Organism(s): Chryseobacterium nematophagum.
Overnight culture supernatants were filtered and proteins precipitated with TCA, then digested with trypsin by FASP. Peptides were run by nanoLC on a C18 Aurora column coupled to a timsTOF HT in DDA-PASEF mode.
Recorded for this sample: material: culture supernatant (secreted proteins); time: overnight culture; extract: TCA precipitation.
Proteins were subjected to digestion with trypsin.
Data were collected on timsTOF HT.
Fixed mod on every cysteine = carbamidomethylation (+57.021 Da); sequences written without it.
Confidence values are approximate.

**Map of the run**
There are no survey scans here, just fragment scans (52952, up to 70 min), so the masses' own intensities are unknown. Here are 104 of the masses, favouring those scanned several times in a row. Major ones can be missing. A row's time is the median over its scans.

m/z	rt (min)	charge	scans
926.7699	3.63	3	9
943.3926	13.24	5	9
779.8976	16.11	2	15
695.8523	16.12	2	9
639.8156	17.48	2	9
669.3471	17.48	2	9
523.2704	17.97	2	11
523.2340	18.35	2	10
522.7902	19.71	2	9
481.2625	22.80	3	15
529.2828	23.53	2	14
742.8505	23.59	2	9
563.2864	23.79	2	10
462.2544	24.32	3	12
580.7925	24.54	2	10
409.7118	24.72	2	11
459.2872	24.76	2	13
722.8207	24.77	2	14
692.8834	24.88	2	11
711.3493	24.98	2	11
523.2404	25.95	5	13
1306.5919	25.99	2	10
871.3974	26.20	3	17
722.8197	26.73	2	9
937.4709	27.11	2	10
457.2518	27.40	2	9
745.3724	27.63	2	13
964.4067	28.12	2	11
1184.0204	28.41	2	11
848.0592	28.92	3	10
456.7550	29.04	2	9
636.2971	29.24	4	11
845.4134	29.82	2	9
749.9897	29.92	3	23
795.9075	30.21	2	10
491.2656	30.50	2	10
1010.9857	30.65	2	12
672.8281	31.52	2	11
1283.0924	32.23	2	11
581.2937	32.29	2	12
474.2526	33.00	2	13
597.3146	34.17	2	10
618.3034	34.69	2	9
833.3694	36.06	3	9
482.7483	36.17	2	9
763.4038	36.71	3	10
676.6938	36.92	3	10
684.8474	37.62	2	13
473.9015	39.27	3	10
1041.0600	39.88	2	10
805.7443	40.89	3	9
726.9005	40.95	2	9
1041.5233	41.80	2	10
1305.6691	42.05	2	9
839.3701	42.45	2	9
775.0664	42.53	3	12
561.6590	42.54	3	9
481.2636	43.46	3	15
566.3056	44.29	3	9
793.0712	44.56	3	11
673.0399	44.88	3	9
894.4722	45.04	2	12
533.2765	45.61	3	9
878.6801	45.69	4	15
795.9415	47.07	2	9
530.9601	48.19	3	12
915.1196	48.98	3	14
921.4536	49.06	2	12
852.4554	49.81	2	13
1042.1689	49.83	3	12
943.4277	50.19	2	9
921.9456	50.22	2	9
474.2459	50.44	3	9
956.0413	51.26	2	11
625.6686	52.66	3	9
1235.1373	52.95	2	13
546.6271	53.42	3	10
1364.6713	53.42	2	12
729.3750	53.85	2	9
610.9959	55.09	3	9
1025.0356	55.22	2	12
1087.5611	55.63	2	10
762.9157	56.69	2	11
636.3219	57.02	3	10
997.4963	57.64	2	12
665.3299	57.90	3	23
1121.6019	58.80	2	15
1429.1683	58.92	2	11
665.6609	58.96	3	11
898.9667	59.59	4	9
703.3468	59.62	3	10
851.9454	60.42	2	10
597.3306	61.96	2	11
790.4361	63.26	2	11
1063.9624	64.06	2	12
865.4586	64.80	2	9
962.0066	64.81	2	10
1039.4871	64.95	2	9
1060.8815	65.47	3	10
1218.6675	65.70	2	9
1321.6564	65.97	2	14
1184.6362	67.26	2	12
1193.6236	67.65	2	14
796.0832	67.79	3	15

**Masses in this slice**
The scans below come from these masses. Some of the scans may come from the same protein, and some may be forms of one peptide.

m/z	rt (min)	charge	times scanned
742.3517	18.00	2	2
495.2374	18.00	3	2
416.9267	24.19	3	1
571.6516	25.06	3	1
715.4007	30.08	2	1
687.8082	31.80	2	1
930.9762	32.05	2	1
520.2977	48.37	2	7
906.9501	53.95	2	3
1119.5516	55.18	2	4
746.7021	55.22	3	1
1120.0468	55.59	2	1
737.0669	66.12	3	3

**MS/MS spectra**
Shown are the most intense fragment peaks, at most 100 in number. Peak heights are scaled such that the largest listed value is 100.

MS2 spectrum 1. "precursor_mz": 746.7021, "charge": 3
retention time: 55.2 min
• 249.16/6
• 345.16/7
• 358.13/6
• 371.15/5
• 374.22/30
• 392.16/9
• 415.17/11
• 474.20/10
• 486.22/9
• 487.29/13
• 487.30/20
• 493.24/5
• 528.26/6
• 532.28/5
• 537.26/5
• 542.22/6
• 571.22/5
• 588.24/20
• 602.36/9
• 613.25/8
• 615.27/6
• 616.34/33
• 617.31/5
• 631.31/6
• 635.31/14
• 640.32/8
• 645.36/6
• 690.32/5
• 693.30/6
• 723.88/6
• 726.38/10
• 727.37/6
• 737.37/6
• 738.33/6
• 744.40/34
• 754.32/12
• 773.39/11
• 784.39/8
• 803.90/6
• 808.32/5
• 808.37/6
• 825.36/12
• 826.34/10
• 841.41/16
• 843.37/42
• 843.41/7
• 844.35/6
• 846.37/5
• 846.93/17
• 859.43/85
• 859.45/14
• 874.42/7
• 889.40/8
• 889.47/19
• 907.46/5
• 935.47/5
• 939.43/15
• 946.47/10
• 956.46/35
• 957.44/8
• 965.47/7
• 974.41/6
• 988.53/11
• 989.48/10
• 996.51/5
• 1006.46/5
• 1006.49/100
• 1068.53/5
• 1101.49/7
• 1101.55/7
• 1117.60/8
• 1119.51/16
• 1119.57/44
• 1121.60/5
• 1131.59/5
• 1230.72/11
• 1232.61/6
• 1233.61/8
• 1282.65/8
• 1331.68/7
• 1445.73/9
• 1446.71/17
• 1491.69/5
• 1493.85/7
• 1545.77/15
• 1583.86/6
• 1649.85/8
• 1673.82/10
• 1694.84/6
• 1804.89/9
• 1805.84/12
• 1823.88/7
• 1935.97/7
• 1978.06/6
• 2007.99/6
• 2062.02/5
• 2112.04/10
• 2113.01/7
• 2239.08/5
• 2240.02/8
Marked peaks: [(1006.49, "y8"), (859.43, "y7"), (1119.57, "y9"), (843.37, "b8"), (956.46, "b9"), (744.40, "y6"), (616.34, "y5"), (374.22, "y3"), (487.30, "y4"), (588.24, "b5"), (1119.51, "b10"), (841.41, "y7-H2O"), (939.43, "b9-NH3"), (754.32, "b7-H2O"), (825.36, "b8-H2O"), (726.38, "y6-H2O"), (826.34, "b8-NH3"), (989.48, "y8-NH3"), (474.20, "b4"), (486.22, "DQEL internal"), (1233.61, "b11 13C"), (1282.65, "y10"), (1101.49, "b10-H2O"), (1101.55, "y9-H2O"), (345.16, "b3"), (874.42, "y15-NH3++"), (358.13, "NEN internal"), (727.37, "y6-NH3"), (645.36, "PSALYL internal"), (1232.61, "b11"), (2007.99, "y17"), (571.22, "b5-NH3")]
What it could be:
  MVNENPSALYLFDQELAQR (99%)

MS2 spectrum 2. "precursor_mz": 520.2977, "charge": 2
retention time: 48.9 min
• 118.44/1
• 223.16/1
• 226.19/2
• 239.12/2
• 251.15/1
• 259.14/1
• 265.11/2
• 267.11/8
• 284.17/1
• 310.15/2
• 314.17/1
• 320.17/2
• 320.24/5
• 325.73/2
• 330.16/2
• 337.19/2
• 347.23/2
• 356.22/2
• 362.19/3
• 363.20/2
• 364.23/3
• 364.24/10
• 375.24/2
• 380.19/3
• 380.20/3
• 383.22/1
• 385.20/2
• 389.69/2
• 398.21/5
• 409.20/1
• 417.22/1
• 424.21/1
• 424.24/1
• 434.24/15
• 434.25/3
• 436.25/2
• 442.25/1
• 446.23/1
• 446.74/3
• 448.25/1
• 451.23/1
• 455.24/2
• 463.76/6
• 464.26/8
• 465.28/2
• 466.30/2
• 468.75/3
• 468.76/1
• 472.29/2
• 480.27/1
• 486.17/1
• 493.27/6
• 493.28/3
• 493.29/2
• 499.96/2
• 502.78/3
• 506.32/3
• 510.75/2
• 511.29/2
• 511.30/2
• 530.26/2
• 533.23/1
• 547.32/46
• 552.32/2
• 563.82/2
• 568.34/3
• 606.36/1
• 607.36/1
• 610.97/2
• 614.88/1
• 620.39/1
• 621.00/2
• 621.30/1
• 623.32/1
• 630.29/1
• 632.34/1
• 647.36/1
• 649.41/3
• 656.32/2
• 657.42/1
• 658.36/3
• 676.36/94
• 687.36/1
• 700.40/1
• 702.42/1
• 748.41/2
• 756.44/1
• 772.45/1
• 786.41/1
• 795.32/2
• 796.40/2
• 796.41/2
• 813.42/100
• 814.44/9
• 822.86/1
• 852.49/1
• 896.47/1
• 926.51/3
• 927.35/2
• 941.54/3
Marked peaks: none made
What it could be: not identified

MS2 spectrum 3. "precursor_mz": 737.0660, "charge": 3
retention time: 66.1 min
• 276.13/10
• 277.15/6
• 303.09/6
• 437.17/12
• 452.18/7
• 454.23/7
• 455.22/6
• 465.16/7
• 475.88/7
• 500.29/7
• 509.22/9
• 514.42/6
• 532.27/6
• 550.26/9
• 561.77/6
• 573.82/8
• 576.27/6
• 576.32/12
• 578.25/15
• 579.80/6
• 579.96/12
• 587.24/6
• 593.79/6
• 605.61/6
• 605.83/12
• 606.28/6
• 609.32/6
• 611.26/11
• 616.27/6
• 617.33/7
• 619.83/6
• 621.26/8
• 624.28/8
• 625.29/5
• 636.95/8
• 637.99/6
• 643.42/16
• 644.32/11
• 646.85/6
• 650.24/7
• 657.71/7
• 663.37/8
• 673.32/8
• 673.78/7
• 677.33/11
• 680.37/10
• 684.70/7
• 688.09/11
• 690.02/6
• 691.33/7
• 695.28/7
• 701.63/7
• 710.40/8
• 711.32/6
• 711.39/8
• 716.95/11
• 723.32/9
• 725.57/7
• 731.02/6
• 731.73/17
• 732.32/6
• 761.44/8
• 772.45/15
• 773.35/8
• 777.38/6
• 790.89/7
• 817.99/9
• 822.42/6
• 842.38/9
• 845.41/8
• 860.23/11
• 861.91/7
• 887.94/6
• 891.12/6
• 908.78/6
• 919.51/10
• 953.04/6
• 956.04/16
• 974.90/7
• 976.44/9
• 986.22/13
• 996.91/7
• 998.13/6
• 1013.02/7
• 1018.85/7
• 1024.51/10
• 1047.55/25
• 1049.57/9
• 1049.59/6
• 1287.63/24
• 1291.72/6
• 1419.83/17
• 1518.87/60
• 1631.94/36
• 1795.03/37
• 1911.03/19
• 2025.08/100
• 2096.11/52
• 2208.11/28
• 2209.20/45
Marked peaks: [(2025.08, "y16"), (1518.87, "y12"), (2096.11, "y17"), (2209.20, "p"), (1795.03, "y14"), (1631.94, "y13"), (1419.83, "y11"), (643.42, "y5"), (578.25, "b5"), (772.45, "y6"), (710.40, "y11++"), (673.32, "b6-H2O"), (1013.02, "y16++"), (691.33, "b6"), (465.16, "ADDY internal"), (1291.72, "y10")]
What it could be:
  LADDYLVKPFQFEELLLR (99%)

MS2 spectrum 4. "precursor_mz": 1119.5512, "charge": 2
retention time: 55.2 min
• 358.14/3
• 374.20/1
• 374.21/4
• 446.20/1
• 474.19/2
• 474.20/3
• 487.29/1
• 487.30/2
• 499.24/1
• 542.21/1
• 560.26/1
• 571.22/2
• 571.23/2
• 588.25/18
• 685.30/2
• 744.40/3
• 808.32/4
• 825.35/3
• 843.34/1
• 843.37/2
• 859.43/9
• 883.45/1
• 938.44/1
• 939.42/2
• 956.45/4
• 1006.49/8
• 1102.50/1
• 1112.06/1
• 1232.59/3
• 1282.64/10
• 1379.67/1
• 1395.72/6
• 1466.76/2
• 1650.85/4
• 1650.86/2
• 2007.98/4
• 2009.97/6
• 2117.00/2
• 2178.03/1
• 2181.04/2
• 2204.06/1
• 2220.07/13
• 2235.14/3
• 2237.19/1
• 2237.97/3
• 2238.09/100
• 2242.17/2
Same neutral mass as scan 1, in a different charge state and at about the same time. The peaks in common include that scan's b11, y3, y4, y6, y7, y8, y10 and y17.
Marked peaks: [(2238.09, "p"), (588.25, "b5"), (1282.64, "y10"), (859.43, "y7"), (1006.49, "y8"), (1395.72, "y11"), (1650.85, "y14"), (956.45, "b9"), (374.21, "y3"), (2007.98, "y17"), (474.20, "b4"), (744.40, "y6"), (1232.59, "b11"), (358.14, "NEN internal"), (487.30, "y4"), (843.37, "b8"), (939.42, "b9-NH3"), (1466.76, "y12"), (685.30, "b6"), (571.22, "b5-NH3"), (1102.50, "b10-NH3"), (938.44, "b9-H2O"), (446.20, "a4"), (1379.67, "b12")]
What it could be:
  MVNENPSALYLFDQELAQR (99%)

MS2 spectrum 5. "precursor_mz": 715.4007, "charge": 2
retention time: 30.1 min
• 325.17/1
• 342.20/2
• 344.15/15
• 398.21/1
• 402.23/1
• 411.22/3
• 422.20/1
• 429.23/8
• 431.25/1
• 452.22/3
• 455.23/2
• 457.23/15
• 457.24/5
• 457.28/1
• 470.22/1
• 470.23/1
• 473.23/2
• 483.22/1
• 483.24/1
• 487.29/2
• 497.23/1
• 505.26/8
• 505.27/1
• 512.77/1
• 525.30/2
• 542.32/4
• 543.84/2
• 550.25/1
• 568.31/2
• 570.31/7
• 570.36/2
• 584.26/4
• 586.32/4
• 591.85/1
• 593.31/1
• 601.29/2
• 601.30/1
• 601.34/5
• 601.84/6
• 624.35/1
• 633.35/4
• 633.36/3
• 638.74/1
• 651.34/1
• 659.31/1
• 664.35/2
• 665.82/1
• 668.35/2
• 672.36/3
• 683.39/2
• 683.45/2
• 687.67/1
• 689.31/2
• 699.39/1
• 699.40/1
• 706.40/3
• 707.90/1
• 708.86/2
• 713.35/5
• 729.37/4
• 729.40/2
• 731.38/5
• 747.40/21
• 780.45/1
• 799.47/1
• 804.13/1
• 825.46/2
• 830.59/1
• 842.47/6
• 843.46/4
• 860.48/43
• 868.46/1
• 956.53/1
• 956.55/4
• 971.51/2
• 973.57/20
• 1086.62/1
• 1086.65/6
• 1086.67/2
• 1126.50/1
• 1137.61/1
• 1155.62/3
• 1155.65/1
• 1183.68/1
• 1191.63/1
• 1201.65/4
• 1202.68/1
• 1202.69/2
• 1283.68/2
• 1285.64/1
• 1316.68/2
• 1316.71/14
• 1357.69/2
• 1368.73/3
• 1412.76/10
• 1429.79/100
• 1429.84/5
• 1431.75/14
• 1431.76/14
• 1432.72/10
Marked peaks: [(1429.79, "p"), (860.48, "y7"), (747.40, "y6"), (973.57, "y8"), (457.23, "b4"), (344.15, "b3"), (1316.71, "y11"), (505.26, "y4"), (429.23, "a4"), (570.31, "b5"), (842.47, "y7-H2O"), (601.84, "y10++ 13C"), (1086.65, "y9"), (601.34, "y10++"), (843.46, "y7-NH3"), (542.32, "a5"), (956.55, "y8-NH3"), (633.35, "y5"), (706.40, "p-H2O++"), (1155.62, "b10"), (473.23, "NKTE internal"), (683.39, "b6"), (729.40, "y6-H2O"), (1283.68, "b11"), (487.29, "y8++"), (1183.68, "y10-H2O"), (1137.61, "b10-H2O"), (457.28, "INKT internal"), (505.27, "b9-NH3++")]
What it could be:
  IDDLIINKTEQK (99%)

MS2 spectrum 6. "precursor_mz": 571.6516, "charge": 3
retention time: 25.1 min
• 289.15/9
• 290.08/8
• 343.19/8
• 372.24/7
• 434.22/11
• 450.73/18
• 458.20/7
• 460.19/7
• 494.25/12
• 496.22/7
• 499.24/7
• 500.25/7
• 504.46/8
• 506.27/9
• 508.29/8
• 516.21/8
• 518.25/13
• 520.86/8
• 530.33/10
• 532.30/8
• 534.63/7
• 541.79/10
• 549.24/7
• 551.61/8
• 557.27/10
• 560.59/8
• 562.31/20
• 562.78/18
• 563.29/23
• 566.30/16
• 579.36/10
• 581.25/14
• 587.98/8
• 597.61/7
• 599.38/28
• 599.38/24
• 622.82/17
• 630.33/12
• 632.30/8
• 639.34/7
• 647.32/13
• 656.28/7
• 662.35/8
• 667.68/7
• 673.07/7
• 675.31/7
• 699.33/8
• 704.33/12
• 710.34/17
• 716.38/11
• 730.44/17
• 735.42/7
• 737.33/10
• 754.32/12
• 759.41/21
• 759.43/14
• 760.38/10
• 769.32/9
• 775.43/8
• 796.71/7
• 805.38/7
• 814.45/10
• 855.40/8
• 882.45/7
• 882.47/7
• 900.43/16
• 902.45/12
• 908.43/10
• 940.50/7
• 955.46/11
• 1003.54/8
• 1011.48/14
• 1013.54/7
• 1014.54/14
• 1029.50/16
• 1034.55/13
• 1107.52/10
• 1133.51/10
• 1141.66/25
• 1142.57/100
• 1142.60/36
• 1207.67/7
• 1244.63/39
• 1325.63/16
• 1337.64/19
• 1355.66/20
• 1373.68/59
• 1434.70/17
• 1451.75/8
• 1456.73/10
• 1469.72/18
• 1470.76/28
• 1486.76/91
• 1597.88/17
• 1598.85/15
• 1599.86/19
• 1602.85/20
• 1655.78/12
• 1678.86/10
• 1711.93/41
Marked peaks: [(1486.76, "y13"), (1373.68, "y12"), (1244.63, "y11"), (759.41, "y6"), (1355.66, "y12-H2O"), (1599.86, "y14"), (622.82, "y11++")]
What it could be:
  LLIENGADKNIKDNR (90%)

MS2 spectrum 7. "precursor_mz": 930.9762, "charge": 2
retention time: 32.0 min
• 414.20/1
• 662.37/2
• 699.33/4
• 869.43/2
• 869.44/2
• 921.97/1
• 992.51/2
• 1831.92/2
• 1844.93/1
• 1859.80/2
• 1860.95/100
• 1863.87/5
Marked peaks: [(1860.95, "p"), (699.33, "b7"), (414.20, "b4"), (921.97, "p-H2O++")]
What it could be:
  AIN(deam)NSPTAKRCANLMAK (25%)
  AINN(deam)SPTAKRCANLMAK (20%)

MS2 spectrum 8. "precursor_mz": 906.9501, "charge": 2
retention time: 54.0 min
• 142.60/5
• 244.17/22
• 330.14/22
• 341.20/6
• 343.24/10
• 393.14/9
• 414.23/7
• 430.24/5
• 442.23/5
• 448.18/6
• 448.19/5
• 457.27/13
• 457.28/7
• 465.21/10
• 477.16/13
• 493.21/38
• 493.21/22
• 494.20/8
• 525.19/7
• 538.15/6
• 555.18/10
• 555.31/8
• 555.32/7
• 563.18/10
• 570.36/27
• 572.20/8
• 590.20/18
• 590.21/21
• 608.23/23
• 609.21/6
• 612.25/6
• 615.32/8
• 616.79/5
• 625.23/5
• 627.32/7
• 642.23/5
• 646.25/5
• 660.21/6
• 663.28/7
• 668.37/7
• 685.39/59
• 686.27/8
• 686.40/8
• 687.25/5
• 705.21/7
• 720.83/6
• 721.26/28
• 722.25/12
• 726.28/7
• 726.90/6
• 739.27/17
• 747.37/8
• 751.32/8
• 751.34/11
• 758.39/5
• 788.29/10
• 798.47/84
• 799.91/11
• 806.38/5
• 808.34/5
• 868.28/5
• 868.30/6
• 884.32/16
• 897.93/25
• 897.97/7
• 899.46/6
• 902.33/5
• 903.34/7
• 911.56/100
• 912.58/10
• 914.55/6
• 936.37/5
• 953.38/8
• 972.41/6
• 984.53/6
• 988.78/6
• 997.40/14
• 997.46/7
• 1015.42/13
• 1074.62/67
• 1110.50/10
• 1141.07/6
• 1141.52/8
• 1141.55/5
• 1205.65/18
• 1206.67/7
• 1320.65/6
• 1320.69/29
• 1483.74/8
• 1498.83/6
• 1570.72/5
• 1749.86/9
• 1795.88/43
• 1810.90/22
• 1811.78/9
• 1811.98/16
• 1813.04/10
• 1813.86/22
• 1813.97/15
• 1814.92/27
Marked peaks: [(911.56, "y8"), (798.47, "y7"), (1074.62, "y9"), (685.39, "y6"), (493.21, "b4"), (1320.69, "y11"), (721.26, "b6-H2O"), (570.36, "y5"), (897.93, "p-H2O++"), (608.23, "b5"), (330.14, "b3"), (244.17, "y2"), (590.21, "b5-H2O"), (1205.65, "y10"), (739.27, "b6"), (884.32, "b7-H2O"), (997.40, "b8-H2O"), (1015.42, "b8"), (722.25, "b6-NH3"), (1110.50, "b9-H2O"), (343.24, "y3"), (465.21, "a4"), (393.14, "NYD internal"), (1483.74, "y12"), (457.28, "y4"), (668.37, "y6-NH3"), (902.33, "b7"), (442.23, "DINV internal")]
What it could be:
  NTNYDMYLLDINVPK (99%)

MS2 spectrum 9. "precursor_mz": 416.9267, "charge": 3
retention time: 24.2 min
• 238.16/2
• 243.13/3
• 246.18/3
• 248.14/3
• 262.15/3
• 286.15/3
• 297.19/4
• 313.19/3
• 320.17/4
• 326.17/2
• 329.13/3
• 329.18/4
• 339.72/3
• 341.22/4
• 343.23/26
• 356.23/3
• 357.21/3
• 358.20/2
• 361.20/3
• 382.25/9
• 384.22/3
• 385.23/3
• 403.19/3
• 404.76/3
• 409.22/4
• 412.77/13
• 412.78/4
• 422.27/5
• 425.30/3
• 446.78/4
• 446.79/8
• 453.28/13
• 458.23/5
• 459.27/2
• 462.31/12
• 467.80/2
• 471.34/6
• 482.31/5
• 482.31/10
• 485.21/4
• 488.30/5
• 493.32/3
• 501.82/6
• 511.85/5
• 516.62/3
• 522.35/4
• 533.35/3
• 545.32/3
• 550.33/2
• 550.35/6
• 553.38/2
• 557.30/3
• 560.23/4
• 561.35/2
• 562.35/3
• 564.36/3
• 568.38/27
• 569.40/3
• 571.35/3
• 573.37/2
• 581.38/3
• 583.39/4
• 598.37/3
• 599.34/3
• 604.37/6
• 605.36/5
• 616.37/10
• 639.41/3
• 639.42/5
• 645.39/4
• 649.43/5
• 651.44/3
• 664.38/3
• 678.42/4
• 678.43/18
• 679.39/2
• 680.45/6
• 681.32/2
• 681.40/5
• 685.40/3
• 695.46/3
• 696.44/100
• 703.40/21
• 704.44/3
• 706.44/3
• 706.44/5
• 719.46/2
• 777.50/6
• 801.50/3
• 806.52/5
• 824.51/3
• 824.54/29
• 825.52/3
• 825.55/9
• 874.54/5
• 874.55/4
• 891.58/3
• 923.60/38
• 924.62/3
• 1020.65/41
Marked peaks: [(696.44, "y7"), (1020.65, "y10"), (923.60, "y9"), (824.54, "y8"), (568.38, "y5"), (343.23, "y3"), (453.28, "PVKGA internal"), (412.77, "y8++"), (462.31, "y9++"), (471.34, "y4"), (422.27, "PKPV internal"), (681.40, "b7"), (639.42, "y6"), (297.19, "APK internal"), (246.18, "y2"), (356.23, "VKGA internal"), (550.33, "PVKGAP internal"), (326.17, "b3")]
What it could be:
  DLPVKGAPKPVK (99%)

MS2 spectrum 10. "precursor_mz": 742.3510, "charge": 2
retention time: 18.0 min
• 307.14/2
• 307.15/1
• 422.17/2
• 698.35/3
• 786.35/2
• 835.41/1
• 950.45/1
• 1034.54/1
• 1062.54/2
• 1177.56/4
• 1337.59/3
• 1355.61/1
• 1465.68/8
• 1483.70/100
Marked peaks: [(1483.70, "p"), (1177.56, "b10"), (698.35, "b6"), (1337.59, "b11"), (786.35, "y6"), (307.14, "y2"), (422.17, "y3"), (1062.54, "b9"), (835.41, "b7"), (1034.54, "a9")]
What it could be:
  LRPESDHNIDCK (90%)

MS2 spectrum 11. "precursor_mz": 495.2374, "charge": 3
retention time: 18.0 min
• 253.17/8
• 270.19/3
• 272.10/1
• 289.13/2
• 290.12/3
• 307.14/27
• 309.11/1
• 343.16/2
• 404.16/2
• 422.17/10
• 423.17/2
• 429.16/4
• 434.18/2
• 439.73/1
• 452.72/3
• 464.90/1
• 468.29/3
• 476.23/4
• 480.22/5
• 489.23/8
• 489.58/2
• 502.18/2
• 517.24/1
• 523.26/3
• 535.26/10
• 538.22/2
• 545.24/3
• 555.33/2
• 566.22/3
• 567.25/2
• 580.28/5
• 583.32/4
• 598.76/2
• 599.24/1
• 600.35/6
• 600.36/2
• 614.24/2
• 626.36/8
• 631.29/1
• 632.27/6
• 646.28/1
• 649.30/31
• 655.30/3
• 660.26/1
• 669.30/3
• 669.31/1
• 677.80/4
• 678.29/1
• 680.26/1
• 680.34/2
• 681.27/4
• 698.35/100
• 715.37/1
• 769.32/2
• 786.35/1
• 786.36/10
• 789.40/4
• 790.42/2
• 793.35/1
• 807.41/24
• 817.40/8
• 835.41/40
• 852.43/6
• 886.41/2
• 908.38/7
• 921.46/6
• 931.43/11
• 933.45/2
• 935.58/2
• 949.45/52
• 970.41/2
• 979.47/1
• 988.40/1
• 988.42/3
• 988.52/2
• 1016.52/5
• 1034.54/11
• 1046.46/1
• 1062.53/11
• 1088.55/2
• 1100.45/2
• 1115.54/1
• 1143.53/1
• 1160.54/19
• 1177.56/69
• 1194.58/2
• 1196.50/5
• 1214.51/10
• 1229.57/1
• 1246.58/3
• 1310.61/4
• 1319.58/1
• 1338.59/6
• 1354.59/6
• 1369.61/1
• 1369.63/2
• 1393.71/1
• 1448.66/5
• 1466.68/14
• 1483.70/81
Same neutral mass as scan 10, at another charge and at about the same time. The peaks in common include that scan's b6, b7, b9, b10, y2, y3 and y6.
Marked peaks: [(698.35, "b6"), (1483.70, "p"), (1177.56, "b10"), (949.45, "b8"), (835.41, "b7"), (649.30, "y5"), (307.14, "y2"), (807.41, "a7"), (1160.54, "b10-NH3"), (1062.53, "b9"), (1034.54, "a9"), (931.43, "b8-H2O"), (1214.51, "y10"), (535.26, "y4"), (422.17, "y3"), (786.36, "y6"), (489.23, "p-H2O+++"), (817.40, "b7-H2O"), (253.17, "b2-NH3"), (921.46, "a8"), (632.27, "y5-NH3"), (480.22, "DHNI internal"), (1196.50, "y10-H2O"), (580.28, "b10-H2O++"), (583.32, "b5"), (429.16, "PESD internal"), (669.30, "b11++"), (270.19, "b2"), (523.26, "b9-NH3++"), (988.42, "y8"), (290.12, "y2-NH3"), (566.22, "PESDH internal"), (680.34, "b6-H2O"), (289.13, "y2-H2O"), (343.16, "NID internal"), (404.16, "y3-H2O"), (598.76, "y10-H2O++"), (555.33, "a5"), (769.32, "y6-NH3"), (970.41, "y8-H2O"), (631.29, "y5-H2O"), (1319.58, "b11-H2O"), (517.24, "y4-H2O"), (680.26, "PESDHN internal")]
What it could be:
  LRPESDHNIDCK (99%)

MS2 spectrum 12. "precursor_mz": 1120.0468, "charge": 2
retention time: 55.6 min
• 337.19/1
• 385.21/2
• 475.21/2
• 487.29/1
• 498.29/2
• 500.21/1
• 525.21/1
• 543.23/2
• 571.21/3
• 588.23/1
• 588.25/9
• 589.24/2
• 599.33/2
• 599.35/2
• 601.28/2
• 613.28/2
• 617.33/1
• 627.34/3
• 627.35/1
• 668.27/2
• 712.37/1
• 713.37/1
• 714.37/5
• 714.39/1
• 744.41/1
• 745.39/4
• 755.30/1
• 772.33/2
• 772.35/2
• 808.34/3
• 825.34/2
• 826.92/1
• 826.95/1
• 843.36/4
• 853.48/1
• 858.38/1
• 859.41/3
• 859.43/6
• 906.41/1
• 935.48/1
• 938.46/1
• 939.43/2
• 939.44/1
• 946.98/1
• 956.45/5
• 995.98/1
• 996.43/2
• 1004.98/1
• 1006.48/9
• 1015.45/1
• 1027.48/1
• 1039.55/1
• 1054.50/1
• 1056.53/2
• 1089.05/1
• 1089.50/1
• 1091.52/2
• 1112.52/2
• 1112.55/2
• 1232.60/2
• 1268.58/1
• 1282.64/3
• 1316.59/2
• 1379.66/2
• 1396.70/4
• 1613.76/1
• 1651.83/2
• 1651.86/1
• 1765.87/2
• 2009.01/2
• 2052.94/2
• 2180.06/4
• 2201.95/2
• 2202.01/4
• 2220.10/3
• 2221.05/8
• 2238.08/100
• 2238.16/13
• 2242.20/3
Marked peaks: [(2238.08, "p"), (588.25, "b5"), (1006.48, "y8"), (859.43, "y7"), (956.45, "b9"), (843.36, "b8"), (1282.64, "y10"), (571.21, "b5-NH3"), (939.43, "b9-NH3"), (1232.60, "b11"), (825.34, "b8-H2O"), (668.27, "b6-NH3"), (772.33, "b7"), (1379.66, "b12"), (995.98, "y17-NH3++"), (938.46, "b9-H2O"), (744.41, "y6"), (487.29, "y4"), (755.30, "b7-NH3")]
What it could be:
  MVNENPSALYLFDQELAQR with an M+1 precursor (40%)
  MVNENPSALYLFDQELAQ(deam)R (25%)
  MVNENPSALYLFDQ(deam)ELAQR (10%)

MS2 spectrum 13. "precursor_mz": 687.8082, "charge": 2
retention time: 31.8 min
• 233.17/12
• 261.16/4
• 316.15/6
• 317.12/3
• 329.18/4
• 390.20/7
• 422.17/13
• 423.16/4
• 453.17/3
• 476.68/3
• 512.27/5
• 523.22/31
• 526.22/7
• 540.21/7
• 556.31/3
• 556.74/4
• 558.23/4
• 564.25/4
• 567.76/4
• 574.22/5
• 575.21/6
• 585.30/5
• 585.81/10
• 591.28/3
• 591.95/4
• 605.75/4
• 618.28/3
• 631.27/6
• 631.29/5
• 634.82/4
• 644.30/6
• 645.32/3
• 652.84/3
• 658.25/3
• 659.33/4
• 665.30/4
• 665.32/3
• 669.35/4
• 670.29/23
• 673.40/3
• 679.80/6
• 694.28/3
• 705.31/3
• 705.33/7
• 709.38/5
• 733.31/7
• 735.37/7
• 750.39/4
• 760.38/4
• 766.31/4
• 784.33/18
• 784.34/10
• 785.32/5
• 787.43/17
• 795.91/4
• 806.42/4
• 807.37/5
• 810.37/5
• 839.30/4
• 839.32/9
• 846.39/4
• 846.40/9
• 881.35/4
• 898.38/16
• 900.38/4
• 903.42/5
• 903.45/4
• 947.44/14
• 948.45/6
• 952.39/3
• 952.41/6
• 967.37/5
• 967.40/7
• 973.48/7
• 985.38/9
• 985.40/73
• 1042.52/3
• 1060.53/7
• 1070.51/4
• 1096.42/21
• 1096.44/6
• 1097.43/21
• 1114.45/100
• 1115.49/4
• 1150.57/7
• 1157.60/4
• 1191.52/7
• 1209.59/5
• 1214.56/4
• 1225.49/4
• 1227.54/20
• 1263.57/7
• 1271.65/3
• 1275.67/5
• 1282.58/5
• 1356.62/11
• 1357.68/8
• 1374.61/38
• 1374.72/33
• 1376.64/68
Marked peaks: [(1114.45, "y9"), (985.40, "y8"), (1374.61, "p"), (523.22, "y4"), (670.29, "y5"), (1097.43, "y9-NH3"), (1227.54, "y10"), (784.33, "y6"), (898.38, "y7"), (422.17, "y3"), (233.17, "a2"), (967.40, "y8-H2O"), (390.20, "b3"), (1096.44, "b9-NH3"), (261.16, "b2"), (605.75, "y10-NH3++"), (881.35, "y7-NH3"), (766.31, "y6-H2O"), (591.28, "b5"), (705.31, "b6")]
What it could be:
  FLESNNFTCDK (99%)
Another precursor seems to contribute: TDVITINDEEAR (2+), giving b3 316.15, y6 733.31, y7 846.40, y9 1060.53

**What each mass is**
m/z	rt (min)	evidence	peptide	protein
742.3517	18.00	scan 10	LRPESDHNIDCK	Alkylphosphonate utilization protein (A0A3M7LA69)
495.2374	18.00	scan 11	LRPESDHNIDCK	Alkylphosphonate utilization protein (A0A3M7LA69)
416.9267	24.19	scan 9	DLPVKGAPKPVK	Alkylphosphonate utilization protein (A0A3M7LA69)
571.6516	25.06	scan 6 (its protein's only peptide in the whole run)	LLIENGADKNIKDNR	Ankyrin repeat domain-containing protein (A0A3M7LDF2) (rests on one peptide)
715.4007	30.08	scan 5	IDDLIINKTEQK	DNA-binding response regulator (A0A3M7L7J1)
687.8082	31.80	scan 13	FLESNNFTCDK	DNA-binding response regulator (A0A3M7L7J1)
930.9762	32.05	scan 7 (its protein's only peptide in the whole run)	AIN(deam)NSPTAKRCANLMAK (only a guess)	Phage portal protein (A0A3M7LDB9), if the peptide is right (rests on one peptide)
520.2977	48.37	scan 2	no label	-
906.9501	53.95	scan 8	NTNYDMYLLDINVPK	DNA-binding response regulator (A0A3M7L7J1)
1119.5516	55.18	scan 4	MVNENPSALYLFDQELAQR	Ferritin (A0A3M7LD18)
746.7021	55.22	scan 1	MVNENPSALYLFDQELAQR	Ferritin (A0A3M7LD18)
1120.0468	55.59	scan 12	MVNENPSALYLFDQELAQR with an M+1 precursor (only a guess)	Ferritin (A0A3M7LD18), if the peptide is right
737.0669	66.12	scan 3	LADDYLVKPFQFEELLLR	DNA-binding response regulator (A0A3M7L7J1)

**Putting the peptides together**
- Scans 3, 5, 8 and 13: 4 peptides of DNA-binding response regulator (D1632_17245, A0A3M7L7J1). These scans cover residues 19-29, 42-56, 94-111 and 132-143 of its 227 residues.
- Scans 9, 10 and 11: 2 peptides of Alkylphosphonate utilization protein (D1632_15260, A0A3M7LA69). These scans cover residues 65-76 and 86-97 of its 114 residues.